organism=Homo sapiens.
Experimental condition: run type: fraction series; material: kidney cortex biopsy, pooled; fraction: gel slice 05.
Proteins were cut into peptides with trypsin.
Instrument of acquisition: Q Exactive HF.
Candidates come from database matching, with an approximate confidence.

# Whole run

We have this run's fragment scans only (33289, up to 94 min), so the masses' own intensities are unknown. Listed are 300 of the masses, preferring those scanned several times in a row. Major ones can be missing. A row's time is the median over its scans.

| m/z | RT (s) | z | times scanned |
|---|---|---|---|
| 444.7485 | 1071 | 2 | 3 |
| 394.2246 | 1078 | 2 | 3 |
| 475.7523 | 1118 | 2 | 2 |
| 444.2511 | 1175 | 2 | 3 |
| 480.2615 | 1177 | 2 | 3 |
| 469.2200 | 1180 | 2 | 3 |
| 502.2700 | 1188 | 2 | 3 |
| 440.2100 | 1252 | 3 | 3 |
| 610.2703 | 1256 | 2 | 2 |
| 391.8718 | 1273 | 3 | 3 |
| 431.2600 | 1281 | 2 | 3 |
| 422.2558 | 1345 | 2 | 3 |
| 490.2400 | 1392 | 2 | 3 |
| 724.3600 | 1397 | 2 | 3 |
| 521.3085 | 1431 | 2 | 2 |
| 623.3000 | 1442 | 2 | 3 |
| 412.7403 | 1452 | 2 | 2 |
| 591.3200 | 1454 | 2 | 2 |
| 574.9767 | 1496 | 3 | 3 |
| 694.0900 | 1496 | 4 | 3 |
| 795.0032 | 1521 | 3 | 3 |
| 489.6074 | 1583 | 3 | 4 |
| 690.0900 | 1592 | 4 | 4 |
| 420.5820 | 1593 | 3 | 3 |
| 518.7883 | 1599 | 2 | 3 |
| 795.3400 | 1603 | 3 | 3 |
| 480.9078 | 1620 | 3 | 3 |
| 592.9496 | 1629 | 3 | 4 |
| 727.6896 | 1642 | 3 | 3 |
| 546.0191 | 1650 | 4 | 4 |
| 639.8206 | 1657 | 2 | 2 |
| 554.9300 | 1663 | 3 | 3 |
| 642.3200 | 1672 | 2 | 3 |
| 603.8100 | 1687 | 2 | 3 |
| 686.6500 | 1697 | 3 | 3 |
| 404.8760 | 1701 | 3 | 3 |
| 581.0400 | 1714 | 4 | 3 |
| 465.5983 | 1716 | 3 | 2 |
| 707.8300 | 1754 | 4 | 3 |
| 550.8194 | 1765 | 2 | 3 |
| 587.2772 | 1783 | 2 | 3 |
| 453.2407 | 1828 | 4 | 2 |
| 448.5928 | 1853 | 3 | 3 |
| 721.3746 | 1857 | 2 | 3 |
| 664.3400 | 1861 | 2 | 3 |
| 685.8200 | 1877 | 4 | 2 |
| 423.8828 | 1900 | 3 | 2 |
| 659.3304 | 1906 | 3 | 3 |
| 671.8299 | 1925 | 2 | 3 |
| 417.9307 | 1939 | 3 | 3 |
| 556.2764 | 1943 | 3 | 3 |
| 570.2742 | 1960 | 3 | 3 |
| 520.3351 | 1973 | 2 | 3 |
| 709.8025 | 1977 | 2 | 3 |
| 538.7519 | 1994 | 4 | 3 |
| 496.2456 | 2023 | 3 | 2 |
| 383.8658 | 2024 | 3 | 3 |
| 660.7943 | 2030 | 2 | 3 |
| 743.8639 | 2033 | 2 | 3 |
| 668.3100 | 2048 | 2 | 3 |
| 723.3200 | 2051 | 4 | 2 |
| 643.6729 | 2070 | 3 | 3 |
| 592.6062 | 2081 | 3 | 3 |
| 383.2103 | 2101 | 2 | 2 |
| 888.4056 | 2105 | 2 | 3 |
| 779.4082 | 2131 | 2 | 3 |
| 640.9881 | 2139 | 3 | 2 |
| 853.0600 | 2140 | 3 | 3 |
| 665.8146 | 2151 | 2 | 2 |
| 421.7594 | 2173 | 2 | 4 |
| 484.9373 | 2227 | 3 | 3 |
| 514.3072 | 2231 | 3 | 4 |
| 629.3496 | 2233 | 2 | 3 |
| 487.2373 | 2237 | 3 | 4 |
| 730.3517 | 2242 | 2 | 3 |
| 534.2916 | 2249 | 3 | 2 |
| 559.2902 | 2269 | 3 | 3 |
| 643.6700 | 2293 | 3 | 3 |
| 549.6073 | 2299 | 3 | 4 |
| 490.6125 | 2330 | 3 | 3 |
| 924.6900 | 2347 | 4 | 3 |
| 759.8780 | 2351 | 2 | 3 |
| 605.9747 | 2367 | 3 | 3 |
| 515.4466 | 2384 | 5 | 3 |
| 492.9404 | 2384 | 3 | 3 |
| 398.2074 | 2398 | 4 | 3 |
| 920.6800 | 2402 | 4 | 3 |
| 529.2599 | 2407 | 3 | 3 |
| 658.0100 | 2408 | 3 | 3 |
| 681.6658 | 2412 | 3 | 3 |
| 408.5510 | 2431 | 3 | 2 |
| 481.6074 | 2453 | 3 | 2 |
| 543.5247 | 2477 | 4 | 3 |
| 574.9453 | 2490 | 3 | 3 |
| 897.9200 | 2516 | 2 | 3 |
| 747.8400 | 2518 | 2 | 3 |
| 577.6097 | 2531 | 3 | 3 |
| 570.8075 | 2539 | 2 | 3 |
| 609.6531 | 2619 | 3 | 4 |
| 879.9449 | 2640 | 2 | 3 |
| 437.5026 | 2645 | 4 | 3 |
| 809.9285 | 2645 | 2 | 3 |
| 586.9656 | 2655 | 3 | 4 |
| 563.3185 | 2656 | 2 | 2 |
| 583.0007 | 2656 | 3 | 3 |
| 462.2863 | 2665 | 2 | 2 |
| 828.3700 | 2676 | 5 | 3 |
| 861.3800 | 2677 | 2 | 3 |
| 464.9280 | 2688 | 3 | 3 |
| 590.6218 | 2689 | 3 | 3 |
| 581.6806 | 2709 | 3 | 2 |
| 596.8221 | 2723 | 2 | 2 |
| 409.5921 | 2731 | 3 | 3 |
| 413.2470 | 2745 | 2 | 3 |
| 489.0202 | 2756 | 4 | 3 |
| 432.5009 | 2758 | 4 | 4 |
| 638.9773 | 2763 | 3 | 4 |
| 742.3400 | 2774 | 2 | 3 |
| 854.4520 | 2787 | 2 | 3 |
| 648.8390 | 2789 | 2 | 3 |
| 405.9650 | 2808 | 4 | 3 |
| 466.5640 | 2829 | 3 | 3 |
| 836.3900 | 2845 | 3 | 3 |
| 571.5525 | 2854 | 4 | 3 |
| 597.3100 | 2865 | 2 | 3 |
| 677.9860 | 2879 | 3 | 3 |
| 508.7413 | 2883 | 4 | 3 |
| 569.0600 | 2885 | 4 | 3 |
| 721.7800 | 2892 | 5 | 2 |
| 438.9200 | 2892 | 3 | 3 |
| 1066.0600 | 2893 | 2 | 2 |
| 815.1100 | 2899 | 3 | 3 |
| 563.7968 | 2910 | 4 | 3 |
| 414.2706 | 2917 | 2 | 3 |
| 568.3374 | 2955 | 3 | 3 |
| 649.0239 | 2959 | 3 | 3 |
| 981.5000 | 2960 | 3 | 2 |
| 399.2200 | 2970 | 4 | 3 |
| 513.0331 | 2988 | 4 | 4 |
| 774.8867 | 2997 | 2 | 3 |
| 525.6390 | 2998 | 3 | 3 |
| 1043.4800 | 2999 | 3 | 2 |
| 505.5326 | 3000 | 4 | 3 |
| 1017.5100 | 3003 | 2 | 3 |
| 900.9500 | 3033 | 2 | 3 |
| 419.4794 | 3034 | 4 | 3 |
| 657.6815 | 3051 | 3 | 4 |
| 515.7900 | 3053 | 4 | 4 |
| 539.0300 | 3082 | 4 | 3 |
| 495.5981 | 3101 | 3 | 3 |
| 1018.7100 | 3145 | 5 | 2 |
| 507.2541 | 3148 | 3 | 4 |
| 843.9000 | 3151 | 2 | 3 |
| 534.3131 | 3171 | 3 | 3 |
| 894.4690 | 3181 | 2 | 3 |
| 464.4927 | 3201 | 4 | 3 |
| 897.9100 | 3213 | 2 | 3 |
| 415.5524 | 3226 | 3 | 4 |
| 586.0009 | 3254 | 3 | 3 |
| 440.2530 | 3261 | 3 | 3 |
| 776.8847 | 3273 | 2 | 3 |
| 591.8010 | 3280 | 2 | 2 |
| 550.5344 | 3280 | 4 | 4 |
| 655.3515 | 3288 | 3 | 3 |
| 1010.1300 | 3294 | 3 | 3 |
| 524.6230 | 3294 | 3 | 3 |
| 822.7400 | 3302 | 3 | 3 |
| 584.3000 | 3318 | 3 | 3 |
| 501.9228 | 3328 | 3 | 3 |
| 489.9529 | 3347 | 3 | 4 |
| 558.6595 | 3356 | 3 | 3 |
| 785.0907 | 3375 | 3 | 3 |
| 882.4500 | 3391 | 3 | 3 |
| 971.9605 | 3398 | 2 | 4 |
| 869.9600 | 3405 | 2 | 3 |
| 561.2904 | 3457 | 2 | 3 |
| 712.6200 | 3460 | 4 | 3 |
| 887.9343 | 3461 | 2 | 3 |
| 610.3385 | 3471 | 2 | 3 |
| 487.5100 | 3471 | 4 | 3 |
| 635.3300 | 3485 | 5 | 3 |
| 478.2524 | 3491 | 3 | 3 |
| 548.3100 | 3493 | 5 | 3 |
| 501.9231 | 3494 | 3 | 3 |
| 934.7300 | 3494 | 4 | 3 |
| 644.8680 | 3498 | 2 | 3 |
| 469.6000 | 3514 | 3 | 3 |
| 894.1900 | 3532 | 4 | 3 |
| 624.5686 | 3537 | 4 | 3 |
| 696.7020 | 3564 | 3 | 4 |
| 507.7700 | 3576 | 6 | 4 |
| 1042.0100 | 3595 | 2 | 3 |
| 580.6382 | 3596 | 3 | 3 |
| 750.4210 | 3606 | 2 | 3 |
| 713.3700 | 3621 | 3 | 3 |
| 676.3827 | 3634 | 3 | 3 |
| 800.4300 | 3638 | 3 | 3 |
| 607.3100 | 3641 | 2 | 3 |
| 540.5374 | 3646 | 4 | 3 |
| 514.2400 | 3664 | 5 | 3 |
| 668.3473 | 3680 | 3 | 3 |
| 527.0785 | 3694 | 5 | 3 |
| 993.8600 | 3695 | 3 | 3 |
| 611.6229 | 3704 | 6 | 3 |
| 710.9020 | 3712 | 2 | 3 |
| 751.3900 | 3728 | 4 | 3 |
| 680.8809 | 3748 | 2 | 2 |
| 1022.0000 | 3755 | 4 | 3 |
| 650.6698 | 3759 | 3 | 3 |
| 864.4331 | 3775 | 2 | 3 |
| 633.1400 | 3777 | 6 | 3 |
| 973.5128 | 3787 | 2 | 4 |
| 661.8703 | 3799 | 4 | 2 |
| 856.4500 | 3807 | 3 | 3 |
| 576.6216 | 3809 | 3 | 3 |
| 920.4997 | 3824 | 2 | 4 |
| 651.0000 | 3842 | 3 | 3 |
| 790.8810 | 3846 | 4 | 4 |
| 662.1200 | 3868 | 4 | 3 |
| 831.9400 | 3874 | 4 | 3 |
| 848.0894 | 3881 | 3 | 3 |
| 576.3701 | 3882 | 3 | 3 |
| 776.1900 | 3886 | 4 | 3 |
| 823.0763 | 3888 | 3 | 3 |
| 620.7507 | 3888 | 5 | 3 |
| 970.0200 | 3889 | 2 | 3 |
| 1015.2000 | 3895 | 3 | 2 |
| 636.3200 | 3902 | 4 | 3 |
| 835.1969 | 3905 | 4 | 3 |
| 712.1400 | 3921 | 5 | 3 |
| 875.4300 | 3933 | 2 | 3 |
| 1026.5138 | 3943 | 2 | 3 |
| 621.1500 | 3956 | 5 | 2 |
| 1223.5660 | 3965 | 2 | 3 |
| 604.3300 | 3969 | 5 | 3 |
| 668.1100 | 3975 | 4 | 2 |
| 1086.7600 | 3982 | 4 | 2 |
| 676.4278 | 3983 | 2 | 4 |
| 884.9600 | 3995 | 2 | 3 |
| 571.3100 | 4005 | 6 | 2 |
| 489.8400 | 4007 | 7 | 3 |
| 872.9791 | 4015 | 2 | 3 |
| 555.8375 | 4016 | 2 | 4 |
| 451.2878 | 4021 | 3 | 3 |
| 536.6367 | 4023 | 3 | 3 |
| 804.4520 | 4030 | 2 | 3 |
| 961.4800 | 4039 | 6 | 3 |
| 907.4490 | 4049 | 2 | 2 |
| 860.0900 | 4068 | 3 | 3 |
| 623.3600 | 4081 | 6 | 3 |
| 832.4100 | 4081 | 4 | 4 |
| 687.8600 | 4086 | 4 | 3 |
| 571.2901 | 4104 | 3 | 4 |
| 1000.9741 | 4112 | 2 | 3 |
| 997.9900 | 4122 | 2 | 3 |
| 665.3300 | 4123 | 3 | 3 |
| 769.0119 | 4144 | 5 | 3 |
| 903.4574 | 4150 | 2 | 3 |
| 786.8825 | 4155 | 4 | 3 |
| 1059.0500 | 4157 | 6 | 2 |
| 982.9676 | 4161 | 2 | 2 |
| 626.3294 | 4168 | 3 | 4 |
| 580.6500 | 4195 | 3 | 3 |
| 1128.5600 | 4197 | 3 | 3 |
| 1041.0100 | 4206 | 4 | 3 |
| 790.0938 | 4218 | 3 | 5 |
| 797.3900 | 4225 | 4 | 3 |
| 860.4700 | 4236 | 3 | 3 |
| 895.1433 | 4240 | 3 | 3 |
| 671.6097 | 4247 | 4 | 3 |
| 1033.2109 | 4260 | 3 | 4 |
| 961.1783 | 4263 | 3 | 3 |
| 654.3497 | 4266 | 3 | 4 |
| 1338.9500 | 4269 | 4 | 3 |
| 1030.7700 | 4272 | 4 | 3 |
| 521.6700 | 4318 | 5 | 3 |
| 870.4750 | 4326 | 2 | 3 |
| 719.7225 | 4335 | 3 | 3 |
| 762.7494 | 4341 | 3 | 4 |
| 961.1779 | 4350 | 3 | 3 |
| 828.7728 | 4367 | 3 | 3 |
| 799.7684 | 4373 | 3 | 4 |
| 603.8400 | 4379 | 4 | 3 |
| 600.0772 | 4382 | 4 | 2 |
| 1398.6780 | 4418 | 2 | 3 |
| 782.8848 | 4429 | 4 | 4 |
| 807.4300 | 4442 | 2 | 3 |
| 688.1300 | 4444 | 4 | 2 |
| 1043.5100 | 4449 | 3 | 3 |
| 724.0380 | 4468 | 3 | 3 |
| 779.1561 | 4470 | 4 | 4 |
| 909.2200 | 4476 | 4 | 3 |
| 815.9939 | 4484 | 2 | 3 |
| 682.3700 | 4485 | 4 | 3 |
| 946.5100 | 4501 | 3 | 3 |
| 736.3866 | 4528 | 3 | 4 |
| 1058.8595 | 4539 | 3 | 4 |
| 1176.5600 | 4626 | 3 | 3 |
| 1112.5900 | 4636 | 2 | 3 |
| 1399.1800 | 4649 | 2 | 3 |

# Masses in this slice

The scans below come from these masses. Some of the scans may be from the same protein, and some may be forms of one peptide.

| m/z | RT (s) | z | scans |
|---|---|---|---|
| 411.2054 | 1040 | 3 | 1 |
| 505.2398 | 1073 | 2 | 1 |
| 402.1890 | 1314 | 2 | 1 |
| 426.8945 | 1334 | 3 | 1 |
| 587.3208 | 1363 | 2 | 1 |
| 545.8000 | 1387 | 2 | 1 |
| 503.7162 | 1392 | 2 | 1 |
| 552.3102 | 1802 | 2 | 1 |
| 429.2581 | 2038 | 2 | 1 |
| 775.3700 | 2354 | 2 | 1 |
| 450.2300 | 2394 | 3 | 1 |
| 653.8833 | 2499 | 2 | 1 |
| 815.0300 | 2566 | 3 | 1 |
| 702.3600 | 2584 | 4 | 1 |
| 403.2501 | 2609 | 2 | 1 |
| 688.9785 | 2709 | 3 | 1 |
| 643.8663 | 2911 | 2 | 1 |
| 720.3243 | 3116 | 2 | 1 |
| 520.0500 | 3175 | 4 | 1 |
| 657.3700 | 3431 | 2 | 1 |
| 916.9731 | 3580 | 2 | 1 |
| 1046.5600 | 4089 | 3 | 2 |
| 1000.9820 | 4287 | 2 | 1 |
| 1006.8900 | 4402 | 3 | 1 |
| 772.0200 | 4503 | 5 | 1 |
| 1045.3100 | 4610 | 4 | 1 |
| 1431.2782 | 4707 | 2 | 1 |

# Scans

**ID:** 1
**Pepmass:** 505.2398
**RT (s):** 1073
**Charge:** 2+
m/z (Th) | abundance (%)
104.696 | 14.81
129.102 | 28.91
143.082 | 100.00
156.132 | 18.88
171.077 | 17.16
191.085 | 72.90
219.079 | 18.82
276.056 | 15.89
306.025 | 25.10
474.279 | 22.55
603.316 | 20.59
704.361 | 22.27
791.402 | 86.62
Candidate: SMSTEGNKR [confident]
Fragment assignments: 474.279 -> y(4); 603.316 -> y(5); 704.361 -> y(6); 791.402 -> y(7); 219.079 -> b(2); 191.085 -> a(2)

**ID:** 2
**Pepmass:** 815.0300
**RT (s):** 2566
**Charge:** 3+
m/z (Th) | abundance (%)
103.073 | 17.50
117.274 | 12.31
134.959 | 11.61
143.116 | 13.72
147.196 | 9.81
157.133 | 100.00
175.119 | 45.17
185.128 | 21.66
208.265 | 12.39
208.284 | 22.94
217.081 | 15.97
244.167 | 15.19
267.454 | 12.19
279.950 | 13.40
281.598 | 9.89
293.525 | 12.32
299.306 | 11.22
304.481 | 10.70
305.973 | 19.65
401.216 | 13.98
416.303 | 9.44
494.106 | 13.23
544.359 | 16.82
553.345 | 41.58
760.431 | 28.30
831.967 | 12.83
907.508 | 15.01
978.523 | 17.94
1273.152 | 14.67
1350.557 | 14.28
Candidate: ALTDDSDENEEEDAFTDQKIR at M+2 [fairly confident]
Fragment assignments: 175.119 -> y(1); 416.303 -> y(3); 544.359 -> y(4); 760.431 -> y(6); 907.508 -> y(7); 978.523 -> y(8); 185.128 -> b(2); 157.133 -> a(2); 217.081 -> int. TD

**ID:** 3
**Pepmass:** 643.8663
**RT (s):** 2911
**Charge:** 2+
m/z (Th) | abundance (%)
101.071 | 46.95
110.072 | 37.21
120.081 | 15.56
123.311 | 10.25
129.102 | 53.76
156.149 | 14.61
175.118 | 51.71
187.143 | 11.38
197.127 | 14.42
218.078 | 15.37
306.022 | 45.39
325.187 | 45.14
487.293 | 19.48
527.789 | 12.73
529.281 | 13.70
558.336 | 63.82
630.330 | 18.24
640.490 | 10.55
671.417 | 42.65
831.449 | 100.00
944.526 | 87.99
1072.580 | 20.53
Candidate: ITQLC[Carbamidomethyl]LAAIQR [confident]
Fragment assignments: 175.118 -> y(1); 487.293 -> y(4); 558.336 -> y(5); 671.417 -> y(6); 831.449 -> y(7); 944.526 -> y(8); 1072.580 -> y(9); 197.127 -> b(2)-H2O; 325.187 -> b(3)-H2O; 187.143 -> a(2); 101.071 -> imm Q

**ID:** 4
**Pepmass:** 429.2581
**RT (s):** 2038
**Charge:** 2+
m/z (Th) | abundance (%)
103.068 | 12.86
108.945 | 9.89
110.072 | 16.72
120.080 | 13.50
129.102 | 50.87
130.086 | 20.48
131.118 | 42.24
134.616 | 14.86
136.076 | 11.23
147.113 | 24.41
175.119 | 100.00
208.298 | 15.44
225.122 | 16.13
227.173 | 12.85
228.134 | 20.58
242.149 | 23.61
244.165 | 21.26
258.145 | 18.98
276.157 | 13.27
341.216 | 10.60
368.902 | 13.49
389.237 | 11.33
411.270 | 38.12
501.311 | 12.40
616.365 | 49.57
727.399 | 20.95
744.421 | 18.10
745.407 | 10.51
Candidate: LQVQLEK [confident]
Fragment assignments: 147.113 -> y(1); 276.157 -> y(2); 389.237 -> y(3); 616.365 -> y(5); 744.421 -> y(6); 242.149 -> b(2); 341.216 -> b(3); 129.102 -> y(1)-H2O; 130.086 -> y(1)-NH3; 258.145 -> y(2)-H2O; 727.399 -> y(6)-NH3; 225.122 -> b(2)-NH3

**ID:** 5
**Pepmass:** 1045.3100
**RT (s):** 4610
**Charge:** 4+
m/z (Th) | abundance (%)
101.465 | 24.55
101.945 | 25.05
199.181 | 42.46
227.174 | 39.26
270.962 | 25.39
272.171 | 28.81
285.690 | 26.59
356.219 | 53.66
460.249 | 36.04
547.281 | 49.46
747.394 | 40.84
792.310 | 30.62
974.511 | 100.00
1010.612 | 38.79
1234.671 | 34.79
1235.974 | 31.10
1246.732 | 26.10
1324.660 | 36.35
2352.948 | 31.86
Candidate: ILEVSGVDLQNASHSEAVEAIKNAGNPVVFIVQSLSSTPR at M+2 [doubtful]; else ILEVSGVDLQNASHSEAVEAIKN[Deamidated]AGNPVVFIVQSLSSTPR at M+1 [doubtful]; else ILEVSGVDLQN[Deamidated]ASHSEAVEAIKNAGNPVVFIVQSLSSTPR at M+1 [doubtful]; else ILEVSGVDLQNASHSEAVEAIKNAGN[Deamidated]PVVFIVQSLSSTPR at M+1 [doubtful]
Fragment assignments, assuming the first: 272.171 -> y(2); 460.249 -> y(4); 547.281 -> y(5); 747.394 -> y(7); 974.511 -> y(9); 1234.671 -> y(11); 227.174 -> b(2); 356.219 -> b(3); 199.181 -> a(2)

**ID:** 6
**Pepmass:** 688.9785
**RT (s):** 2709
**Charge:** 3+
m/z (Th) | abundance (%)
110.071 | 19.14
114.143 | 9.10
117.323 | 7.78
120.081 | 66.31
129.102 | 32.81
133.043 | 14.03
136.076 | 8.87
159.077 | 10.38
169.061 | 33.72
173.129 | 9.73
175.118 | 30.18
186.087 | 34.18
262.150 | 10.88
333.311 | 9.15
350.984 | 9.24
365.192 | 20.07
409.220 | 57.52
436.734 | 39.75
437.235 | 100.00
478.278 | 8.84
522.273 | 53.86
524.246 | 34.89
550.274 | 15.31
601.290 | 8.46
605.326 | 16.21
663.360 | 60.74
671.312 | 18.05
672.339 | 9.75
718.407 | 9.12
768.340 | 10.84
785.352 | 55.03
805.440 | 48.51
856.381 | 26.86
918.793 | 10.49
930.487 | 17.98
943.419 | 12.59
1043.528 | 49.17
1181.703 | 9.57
Candidate: GQLNHIPSDC[Carbamidomethyl]SANFDFSR [confident]
Fragment assignments: 175.118 -> y(1); 262.150 -> y(2); 409.220 -> y(3); 524.246 -> y(4); 671.312 -> y(5); 785.352 -> y(6); 856.381 -> y(7); 943.419 -> y(8); 186.087 -> b(2); 550.274 -> b(5); 663.360 -> b(6); 768.340 -> y(6)-NH3; 169.061 -> b(2)-NH3; 522.273 -> a(5); 159.077 -> int. SA; 365.192 -> int. LNH; 478.278 -> int. LNHI; 110.071 -> imm H; 120.081 -> imm F; 133.043 -> imm C(cam)

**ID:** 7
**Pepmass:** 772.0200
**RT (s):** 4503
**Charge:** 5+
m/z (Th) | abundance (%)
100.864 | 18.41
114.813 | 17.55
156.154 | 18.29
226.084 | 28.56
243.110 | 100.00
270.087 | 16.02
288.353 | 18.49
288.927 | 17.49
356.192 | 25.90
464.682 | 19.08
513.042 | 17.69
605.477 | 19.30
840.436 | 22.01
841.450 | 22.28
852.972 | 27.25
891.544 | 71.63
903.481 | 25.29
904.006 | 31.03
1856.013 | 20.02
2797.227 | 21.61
Candidate: NQLPFLRNPDILVGENDLTALSYLHEPAVLHNLK at M+2 [tentative]; else NQLPFLRNPDILVGEN[Deamidated]DLTALSYLHEPAVLHNLK at M+1 [doubtful]; else NQLPFLRN[Deamidated]PDILVGENDLTALSYLHEPAVLHNLK at M+1 [doubtful]
Fragment assignments, assuming the first: 891.544 -> y(8); 852.972 -> y(15)²⁺; 903.481 -> y(16)²⁺; 243.110 -> b(2); 356.192 -> b(3); 226.084 -> b(2)-NH3

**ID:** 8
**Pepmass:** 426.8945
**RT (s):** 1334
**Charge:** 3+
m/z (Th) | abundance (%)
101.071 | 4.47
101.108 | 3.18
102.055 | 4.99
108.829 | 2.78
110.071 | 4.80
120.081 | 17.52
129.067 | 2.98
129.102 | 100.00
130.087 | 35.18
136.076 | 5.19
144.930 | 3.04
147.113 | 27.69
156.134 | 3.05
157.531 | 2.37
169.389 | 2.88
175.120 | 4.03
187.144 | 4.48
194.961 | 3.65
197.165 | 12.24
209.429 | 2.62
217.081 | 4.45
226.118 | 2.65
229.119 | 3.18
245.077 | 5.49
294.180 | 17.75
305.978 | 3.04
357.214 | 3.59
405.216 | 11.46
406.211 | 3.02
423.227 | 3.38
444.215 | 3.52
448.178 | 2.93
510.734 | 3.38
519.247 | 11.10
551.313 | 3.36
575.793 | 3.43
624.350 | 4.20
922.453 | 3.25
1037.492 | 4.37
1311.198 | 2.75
Candidate: KIDEQNKEFK [confident]
Fragment assignments: 147.113 -> y(1); 294.180 -> y(2); 423.227 -> y(3); 551.313 -> y(4); 922.453 -> y(7); 1037.492 -> y(8); 519.247 -> y(8)²⁺; 575.793 -> y(9)²⁺; 357.214 -> b(3); 129.102 -> y(1)-H2O; 130.087 -> y(1)-NH3; 405.216 -> y(3)-H2O; 510.734 -> y(8)-NH3²⁺; 101.108 -> a(1); 217.081 -> int. DE-CO; 229.119 -> int. ID; 245.077 -> int. DE; 101.071 -> imm Q; 102.055 -> imm E; 120.081 -> imm F

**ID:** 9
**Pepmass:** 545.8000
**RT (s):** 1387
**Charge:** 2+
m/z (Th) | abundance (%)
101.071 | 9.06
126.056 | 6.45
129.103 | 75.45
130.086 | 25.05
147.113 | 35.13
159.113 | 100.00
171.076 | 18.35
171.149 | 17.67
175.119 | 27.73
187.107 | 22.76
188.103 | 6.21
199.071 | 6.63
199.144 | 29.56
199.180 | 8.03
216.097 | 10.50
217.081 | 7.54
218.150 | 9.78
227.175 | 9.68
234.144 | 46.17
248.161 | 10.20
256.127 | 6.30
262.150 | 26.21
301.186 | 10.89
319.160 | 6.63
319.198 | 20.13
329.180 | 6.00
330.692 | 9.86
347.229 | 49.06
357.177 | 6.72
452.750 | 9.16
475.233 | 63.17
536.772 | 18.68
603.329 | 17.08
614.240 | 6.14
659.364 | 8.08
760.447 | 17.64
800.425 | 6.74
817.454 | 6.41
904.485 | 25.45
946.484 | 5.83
Candidate: SVSTLKPC[Carbamidomethyl]AK [confident]
Fragment assignments: 147.113 -> y(1); 218.150 -> y(2); 475.233 -> y(4); 603.329 -> y(5); 817.454 -> y(7); 904.485 -> y(8); 452.750 -> y(8)²⁺; 187.107 -> b(2); 129.103 -> y(1)-H2O; 130.086 -> y(1)-NH3; 256.127 -> b(3)-H2O; 357.177 -> b(4)-H2O; 159.113 -> a(2)

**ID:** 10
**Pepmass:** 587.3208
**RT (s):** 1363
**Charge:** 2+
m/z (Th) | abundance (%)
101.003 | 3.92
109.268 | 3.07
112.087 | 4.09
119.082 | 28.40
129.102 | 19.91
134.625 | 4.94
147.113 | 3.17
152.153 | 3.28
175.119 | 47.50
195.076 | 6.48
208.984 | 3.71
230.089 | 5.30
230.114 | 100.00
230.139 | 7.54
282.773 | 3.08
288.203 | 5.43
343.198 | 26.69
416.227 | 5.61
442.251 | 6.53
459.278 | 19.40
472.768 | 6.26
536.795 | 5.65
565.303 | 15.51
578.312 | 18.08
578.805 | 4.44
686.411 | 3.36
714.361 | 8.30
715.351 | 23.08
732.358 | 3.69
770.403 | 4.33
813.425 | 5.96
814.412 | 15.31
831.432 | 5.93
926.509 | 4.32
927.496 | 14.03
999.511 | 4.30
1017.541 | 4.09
Candidate: TQIVSADQRR [confident]
Fragment assignments: 175.119 -> y(1); 459.278 -> y(3); 831.432 -> y(7); 416.227 -> y(7)²⁺; 472.768 -> y(8)²⁺; 536.795 -> y(9)²⁺; 230.114 -> b(2); 343.198 -> b(3); 715.351 -> b(7); 999.511 -> b(9); 442.251 -> y(3)-NH3; 714.361 -> y(6)-H2O; 813.425 -> y(7)-H2O; 814.412 -> y(7)-NH3; 926.509 -> y(8)-H2O; 927.496 -> y(8)-NH3; 578.312 -> parent-H2O²⁺; 578.805 -> parent-NH3²⁺; 112.087 -> imm R-NH3

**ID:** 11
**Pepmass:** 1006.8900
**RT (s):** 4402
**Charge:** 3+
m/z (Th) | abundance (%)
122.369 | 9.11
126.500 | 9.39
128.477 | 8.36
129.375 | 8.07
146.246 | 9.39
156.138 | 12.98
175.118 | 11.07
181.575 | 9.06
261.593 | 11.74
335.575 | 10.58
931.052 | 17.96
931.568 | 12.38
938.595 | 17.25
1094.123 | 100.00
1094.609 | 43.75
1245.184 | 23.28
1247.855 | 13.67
Candidate: TSLDLGMIPN[Deamidated]DVQGPSLLIDLPVVAQRR [tentative]; else TSLDLGMIPNDVQGPSLLIDLPVVAQRR at M+1 [doubtful]
Fragment assignments, assuming the first: 175.118 -> y(1); 938.595 -> y(8); 931.052 -> y(17)²⁺; 1094.609 -> y(20)²⁺; 1245.184 -> y(23)²⁺

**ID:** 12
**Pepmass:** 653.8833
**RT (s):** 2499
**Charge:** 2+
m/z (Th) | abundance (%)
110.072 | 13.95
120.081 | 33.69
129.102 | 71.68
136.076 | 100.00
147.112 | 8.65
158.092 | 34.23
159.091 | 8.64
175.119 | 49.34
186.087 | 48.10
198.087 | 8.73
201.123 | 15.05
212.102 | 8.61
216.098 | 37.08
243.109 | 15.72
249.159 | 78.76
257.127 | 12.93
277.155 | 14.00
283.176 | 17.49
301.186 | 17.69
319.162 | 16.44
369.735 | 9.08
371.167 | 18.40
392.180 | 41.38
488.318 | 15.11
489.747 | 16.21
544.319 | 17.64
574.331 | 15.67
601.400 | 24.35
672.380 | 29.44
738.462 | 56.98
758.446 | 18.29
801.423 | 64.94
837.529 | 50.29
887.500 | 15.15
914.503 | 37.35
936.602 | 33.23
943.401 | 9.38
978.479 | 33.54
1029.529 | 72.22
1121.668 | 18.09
Candidate: NAGQVVHLTLVR [confident]
Fragment assignments: 175.119 -> y(1); 488.318 -> y(4); 601.400 -> y(5); 738.462 -> y(6); 369.735 -> y(6)²⁺; 837.529 -> y(7); 936.602 -> y(8); 1121.668 -> y(10); 186.087 -> b(2); 243.109 -> b(3); 371.167 -> b(4); 158.092 -> a(2); 257.127 -> int. AGQ; 110.072 -> imm H

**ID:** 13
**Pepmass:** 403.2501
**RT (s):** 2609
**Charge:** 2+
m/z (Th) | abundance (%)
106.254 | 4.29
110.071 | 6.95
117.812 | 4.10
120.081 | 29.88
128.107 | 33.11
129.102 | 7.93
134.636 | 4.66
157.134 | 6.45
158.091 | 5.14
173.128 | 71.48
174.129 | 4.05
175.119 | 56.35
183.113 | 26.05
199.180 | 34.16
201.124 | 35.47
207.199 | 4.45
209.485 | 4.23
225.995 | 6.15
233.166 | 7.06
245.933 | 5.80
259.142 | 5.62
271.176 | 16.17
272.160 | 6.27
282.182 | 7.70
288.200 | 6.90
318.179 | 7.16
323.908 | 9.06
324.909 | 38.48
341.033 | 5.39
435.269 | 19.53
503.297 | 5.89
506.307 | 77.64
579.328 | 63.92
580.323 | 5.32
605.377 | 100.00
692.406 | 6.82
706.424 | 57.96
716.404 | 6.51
Candidate: VTVAFIR [confident]
Fragment assignments: 175.119 -> y(1); 288.200 -> y(2); 435.269 -> y(3); 506.307 -> y(4); 605.377 -> y(5); 706.424 -> y(6); 201.124 -> b(2); 158.091 -> y(1)-NH3; 271.176 -> y(2)-NH3; 183.113 -> b(2)-H2O; 282.182 -> b(3)-H2O; 173.128 -> a(2); 272.160 -> int. TVA; 318.179 -> int. VAF; 120.081 -> imm F

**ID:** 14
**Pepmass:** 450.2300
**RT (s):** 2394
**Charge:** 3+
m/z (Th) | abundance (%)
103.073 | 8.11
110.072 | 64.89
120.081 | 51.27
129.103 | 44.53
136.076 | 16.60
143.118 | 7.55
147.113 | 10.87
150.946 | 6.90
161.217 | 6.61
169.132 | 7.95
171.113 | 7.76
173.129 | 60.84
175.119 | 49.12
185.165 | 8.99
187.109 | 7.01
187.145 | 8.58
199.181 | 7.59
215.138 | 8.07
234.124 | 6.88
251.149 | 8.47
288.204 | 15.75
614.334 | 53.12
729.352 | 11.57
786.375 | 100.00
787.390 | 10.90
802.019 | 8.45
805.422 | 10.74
Candidate: no confident match

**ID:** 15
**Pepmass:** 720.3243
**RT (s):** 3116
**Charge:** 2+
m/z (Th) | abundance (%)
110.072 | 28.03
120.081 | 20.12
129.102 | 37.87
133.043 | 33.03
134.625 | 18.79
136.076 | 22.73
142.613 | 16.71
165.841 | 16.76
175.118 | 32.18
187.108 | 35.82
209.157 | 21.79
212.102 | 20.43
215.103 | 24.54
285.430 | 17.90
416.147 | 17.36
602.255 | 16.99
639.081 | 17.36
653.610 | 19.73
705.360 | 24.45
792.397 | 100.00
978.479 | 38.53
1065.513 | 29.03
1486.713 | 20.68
Candidate: DVC[Carbamidomethyl]SWSTGMQLR [confident]
Fragment assignments: 175.118 -> y(1); 705.360 -> y(6); 792.397 -> y(7); 978.479 -> y(8); 1065.513 -> y(9); 215.103 -> b(2); 187.108 -> a(2); 133.043 -> imm C(cam)

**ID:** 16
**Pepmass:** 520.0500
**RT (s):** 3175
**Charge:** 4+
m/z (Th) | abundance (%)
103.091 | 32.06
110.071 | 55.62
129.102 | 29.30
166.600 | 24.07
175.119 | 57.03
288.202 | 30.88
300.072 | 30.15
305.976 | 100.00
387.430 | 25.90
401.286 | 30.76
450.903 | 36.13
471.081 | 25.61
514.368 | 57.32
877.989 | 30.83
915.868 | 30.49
Candidate: LAHEELEVRKEEVLILR at M+1 [fairly confident]
Fragment assignments: 175.119 -> y(1); 288.202 -> y(2); 401.286 -> y(3); 514.368 -> y(4); 877.989 -> y(14)²⁺; 110.071 -> imm H

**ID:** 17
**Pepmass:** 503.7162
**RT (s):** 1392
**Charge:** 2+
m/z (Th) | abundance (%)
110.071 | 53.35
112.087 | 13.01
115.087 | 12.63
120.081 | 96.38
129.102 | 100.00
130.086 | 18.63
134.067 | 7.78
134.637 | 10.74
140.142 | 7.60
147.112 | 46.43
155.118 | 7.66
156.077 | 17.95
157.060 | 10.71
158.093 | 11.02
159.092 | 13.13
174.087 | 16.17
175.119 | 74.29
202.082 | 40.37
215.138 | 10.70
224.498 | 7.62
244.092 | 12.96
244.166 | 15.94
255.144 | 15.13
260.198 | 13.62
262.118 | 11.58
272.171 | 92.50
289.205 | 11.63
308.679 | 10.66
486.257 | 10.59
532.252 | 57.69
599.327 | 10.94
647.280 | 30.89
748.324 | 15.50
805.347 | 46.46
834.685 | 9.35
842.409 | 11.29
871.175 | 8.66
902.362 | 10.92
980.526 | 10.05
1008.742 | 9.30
Candidate: NSGTDMEPR [confident]
Fragment assignments: 175.119 -> y(1); 272.171 -> y(2); 532.252 -> y(4); 647.280 -> y(5); 748.324 -> y(6); 805.347 -> y(7); 202.082 -> b(2); 158.093 -> y(1)-NH3; 255.144 -> y(2)-NH3; 174.087 -> a(2); 112.087 -> imm R-NH3

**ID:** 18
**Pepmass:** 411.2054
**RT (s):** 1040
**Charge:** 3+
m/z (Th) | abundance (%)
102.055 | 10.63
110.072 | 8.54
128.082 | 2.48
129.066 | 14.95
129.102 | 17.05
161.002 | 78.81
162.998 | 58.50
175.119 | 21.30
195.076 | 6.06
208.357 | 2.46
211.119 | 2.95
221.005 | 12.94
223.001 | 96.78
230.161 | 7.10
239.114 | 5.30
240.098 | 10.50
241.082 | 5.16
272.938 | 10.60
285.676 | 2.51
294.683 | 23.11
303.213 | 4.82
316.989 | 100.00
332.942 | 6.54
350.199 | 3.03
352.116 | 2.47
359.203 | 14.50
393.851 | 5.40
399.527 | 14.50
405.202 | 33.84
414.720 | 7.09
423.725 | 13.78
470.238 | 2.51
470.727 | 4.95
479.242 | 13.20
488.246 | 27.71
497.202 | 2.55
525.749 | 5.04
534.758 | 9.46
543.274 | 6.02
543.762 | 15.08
Candidate: QQEEEERKR [confident]
Fragment assignments: 175.119 -> y(1); 303.213 -> y(2); 230.161 -> y(3)²⁺; 294.683 -> y(4)²⁺; 359.203 -> y(5)²⁺; 423.725 -> y(6)²⁺; 488.246 -> y(7)²⁺; 285.676 -> y(4)-H2O²⁺; 350.199 -> y(5)-H2O²⁺; 414.720 -> y(6)-H2O²⁺; 479.242 -> y(7)-H2O²⁺; 543.274 -> y(8)-H2O²⁺; 543.762 -> y(8)-NH3²⁺; 239.114 -> b(2)-H2O; 240.098 -> b(2)-NH3; 497.202 -> b(4)-H2O; 405.202 -> parent-H2O³⁺; 102.055 -> imm E

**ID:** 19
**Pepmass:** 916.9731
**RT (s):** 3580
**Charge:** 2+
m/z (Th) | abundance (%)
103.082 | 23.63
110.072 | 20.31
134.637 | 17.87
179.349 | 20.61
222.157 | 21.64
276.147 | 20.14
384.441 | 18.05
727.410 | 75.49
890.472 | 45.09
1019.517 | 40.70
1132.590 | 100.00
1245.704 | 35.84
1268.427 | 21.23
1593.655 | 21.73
Candidate: LEDETILEYPIDVQR [fairly confident]
Fragment assignments: 727.410 -> y(6); 890.472 -> y(7); 1019.517 -> y(8); 1132.590 -> y(9)

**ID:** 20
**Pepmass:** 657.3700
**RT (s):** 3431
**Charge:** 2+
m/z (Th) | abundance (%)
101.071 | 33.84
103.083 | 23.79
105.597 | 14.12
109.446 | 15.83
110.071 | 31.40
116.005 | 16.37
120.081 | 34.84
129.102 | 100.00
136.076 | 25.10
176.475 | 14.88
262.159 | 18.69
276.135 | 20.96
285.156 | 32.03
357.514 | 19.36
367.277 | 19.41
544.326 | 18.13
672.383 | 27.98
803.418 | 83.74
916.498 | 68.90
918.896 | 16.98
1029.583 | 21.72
Candidate: GVQILMQAAGLGR [fairly confident]
Fragment assignments: 544.326 -> y(6); 672.383 -> y(7); 803.418 -> y(8); 916.498 -> y(9); 1029.583 -> y(10); 285.156 -> b(3); 129.102 -> a(2); 101.071 -> imm Q

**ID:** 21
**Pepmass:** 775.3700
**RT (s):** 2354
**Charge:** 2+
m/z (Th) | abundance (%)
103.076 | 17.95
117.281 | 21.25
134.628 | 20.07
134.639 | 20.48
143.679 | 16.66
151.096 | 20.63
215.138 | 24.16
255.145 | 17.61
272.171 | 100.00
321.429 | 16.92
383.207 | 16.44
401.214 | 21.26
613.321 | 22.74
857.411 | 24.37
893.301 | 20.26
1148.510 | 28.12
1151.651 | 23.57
Candidate: RLFDDEASVDEPR at M+1 [tentative]
Fragment assignments: 272.171 -> y(2); 401.214 -> y(3); 1148.510 -> b(10); 255.145 -> y(2)-NH3; 383.207 -> y(3)-H2O

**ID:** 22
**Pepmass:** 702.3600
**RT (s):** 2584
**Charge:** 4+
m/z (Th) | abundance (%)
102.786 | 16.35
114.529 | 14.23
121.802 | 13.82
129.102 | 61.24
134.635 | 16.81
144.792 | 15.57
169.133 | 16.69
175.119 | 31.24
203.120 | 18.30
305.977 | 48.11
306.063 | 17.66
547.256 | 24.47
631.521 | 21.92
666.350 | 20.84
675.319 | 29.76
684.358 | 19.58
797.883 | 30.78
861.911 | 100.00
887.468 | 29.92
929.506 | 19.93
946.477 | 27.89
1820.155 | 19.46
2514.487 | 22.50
Candidate: MVAEDERHRDIIEQPVLVQGNSNR at M+1 [fairly confident]
Fragment assignments: 175.119 -> y(1); 547.256 -> y(5); 675.319 -> y(6); 887.468 -> y(8); 797.883 -> b(13)²⁺; 861.911 -> b(14)²⁺; 203.120 -> a(2)

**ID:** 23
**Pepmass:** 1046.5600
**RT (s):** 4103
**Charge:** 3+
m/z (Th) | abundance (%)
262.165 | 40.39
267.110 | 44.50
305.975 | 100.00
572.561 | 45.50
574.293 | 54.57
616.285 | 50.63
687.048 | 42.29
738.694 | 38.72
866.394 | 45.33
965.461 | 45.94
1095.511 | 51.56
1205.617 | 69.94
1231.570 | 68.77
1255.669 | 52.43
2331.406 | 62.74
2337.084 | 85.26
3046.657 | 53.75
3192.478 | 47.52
Candidate: SGLGLSIVGGKDTPLNAIVIHEVYEEGAAAR at M+1 [tentative]
Fragment assignments: 574.293 -> y(6); 866.394 -> y(8); 965.461 -> y(9); 1231.570 -> y(11); 616.285 -> y(11)²⁺; 1205.617 -> y(23)²⁺

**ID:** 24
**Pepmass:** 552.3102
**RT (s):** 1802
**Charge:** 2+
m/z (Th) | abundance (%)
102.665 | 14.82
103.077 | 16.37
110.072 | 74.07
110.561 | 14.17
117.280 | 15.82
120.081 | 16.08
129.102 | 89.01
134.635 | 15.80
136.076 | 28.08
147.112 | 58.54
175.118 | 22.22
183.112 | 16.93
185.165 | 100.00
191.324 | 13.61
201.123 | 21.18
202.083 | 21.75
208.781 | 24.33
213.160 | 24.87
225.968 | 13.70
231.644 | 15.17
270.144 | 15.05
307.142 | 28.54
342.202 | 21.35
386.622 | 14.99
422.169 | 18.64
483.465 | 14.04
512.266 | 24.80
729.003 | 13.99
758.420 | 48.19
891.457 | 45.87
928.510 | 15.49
Candidate: IVELVKDC[Carbamidomethyl]K [confident]
Fragment assignments: 147.112 -> y(1); 307.142 -> y(2); 422.169 -> y(3); 891.457 -> y(7); 213.160 -> b(2); 342.202 -> b(3); 129.102 -> y(1)-H2O; 185.165 -> a(2)

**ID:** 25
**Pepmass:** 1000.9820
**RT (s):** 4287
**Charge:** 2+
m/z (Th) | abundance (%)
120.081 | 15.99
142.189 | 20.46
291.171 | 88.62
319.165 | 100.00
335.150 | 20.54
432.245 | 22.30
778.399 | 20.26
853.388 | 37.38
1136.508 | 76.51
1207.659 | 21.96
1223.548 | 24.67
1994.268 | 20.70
Candidate: [Acetyl]-LYIFQASPADAGQYVC[Carbamidomethyl]R [tentative]
Fragment assignments: 335.150 -> y(2); 853.388 -> y(7); 1136.508 -> y(10); 1223.548 -> y(11); 319.165 -> b(2); 432.245 -> b(3); 778.399 -> b(6); 291.171 -> a(2); 120.081 -> imm F

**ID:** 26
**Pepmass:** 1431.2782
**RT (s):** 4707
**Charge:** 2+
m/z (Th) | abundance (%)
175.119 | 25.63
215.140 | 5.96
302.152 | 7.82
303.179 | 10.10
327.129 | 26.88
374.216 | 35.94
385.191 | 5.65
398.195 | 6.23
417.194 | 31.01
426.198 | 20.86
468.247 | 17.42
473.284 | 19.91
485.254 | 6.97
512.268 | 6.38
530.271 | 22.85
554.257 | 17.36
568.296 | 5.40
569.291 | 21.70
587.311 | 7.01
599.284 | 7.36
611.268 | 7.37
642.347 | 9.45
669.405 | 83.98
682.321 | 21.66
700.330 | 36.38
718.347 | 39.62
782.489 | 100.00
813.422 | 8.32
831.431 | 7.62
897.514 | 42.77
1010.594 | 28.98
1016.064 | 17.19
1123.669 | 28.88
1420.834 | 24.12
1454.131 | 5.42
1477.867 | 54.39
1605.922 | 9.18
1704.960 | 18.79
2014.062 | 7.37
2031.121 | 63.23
Candidate: TSLDLGMIPNDVQGPSLLIDLPVVAQR [confident]
Fragment assignments: 175.119 -> y(1); 303.179 -> y(2); 374.216 -> y(3); 473.284 -> y(4); 669.405 -> y(6); 782.489 -> y(7); 897.514 -> y(8); 1010.594 -> y(9); 1123.669 -> y(10); 1420.834 -> y(13); 1477.867 -> y(14); 1605.922 -> y(15); 2031.121 -> y(19); 1016.064 -> y(19)²⁺; 417.194 -> b(4); 587.311 -> b(6); 718.347 -> b(7); 831.431 -> b(8); 2014.062 -> y(19)-NH3; 512.268 -> b(5)-H2O; 569.291 -> b(6)-H2O; 700.330 -> b(7)-H2O; 813.422 -> b(8)-H2O; 302.152 -> int. LGM; 327.129 -> int. PND; 426.198 -> int. PNDV; 554.257 -> int. PNDVQ

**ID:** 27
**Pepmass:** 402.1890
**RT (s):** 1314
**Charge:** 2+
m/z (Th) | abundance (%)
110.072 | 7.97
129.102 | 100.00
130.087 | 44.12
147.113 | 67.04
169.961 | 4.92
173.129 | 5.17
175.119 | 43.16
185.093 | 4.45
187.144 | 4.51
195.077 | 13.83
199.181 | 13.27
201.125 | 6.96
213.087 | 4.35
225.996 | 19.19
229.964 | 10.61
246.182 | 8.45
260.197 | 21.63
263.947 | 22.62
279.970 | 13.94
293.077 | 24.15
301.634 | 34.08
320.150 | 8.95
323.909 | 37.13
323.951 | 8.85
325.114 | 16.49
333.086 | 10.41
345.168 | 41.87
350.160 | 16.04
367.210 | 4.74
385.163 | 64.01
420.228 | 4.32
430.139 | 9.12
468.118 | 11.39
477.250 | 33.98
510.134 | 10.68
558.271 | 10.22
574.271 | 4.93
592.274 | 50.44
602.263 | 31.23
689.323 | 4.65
Candidate: NPDGC[Carbamidomethyl]LK [confident]
Fragment assignments: 147.113 -> y(1); 260.197 -> y(2); 420.228 -> y(3); 477.250 -> y(4); 592.274 -> y(5); 689.323 -> y(6); 345.168 -> y(6)²⁺; 129.102 -> y(1)-H2O; 130.087 -> y(1)-NH3; 574.271 -> y(5)-H2O; 195.077 -> b(2)-NH3; 333.086 -> int. DGC[Carbamidomethyl]; 430.139 -> int. PDGC[Carbamidomethyl]

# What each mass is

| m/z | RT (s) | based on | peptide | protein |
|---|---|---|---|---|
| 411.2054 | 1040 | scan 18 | QQEEEERKR | SPTBN1 |
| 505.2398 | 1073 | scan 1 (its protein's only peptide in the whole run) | SMSTEGNKR | PARD3 (rests on one peptide) |
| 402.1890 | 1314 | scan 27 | NPDGC[Carbamidomethyl]LK | HSPG2 |
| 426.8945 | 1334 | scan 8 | KIDEQNKEFK | MYO5B |
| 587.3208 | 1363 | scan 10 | TQIVSADQRR | MYO5B |
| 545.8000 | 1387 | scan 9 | SVSTLKPC[Carbamidomethyl]AK | MON2 |
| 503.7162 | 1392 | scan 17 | NSGTDMEPR | PATJ |
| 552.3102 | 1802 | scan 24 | IVELVKDC[Carbamidomethyl]K | PATJ |
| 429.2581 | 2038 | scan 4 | LQVQLEK | MYO5B |
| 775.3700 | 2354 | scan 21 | RLFDDEASVDEPR at M+1 (uncertain) | PATJ, if the peptide is right |
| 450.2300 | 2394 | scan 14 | not assigned | - |
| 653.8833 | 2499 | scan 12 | NAGQVVHLTLVR | PATJ |
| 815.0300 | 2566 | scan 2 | ALTDDSDENEEEDAFTDQKIR at M+2 | PATJ |
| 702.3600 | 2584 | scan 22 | MVAEDERHRDIIEQPVLVQGNSNR at M+1 | MON2 |
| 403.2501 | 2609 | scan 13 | VTVAFIR | MYO5B |
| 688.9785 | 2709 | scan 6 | GQLNHIPSDC[Carbamidomethyl]SANFDFSR | PATJ |
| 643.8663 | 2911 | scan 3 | ITQLC[Carbamidomethyl]LAAIQR | MON2 |
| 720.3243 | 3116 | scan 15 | DVC[Carbamidomethyl]SWSTGMQLR | MYO5B |
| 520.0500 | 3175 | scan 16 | LAHEELEVRKEEVLILR at M+1 | MYO5B |
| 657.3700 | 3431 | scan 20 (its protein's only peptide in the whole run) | GVQILMQAAGLGR | SLC12A3 (rests on one peptide) |
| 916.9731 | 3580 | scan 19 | LEDETILEYPIDVQR | MYO5B |
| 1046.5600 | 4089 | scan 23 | SGLGLSIVGGKDTPLNAIVIHEVYEEGAAAR at M+1 (uncertain) | PATJ, if the peptide is right |
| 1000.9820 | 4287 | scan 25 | [Acetyl]-LYIFQASPADAGQYVC[Carbamidomethyl]R (only a guess) | HSPG2, if the peptide is right |
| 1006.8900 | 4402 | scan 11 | TSLDLGMIPN[Deamidated]DVQGPSLLIDLPVVAQRR (only a guess) | PATJ, if the peptide is right |
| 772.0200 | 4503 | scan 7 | NQLPFLRNPDILVGENDLTALSYLHEPAVLHNLK at M+2 (only a guess) | MYO5B, if the peptide is right |
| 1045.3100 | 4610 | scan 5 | ILEVSGVDLQNASHSEAVEAIKNAGNPVVFIVQSLSSTPR at M+2 (only a guess) | PATJ, if the peptide is right |
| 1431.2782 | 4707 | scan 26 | TSLDLGMIPNDVQGPSLLIDLPVVAQR | PATJ |

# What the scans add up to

- Scans 2, 6, 12, 17, 24 and 26: 6 peptides of InaD-like protein (PATJ, Q8NI35). These scans cover residues 62-79, 440-451, 686-694, 982-1008, 1207-1227 and 1667-1675 of its 1801 residues. Scans 5, 11, 21 and 23 may belong here too.
- Scans 3, 9 and 22: 3 peptides of Protein MON2 homolog (MON2, Q7Z3U7). These scans cover residues 82-92, 180-203 and 205-214 of its 1717 residues.
- Scans 4, 8, 10, 13, 15, 16 and 19: 7 peptides of Unconventional myosin-Vb (MYO5B, Q9ULV0). These scans cover residues 42-56, 933-942, 1163-1169, 1249-1275, 1702-1713 and 1789-1795 of its 1848 residues. Scan 7 may belong here too.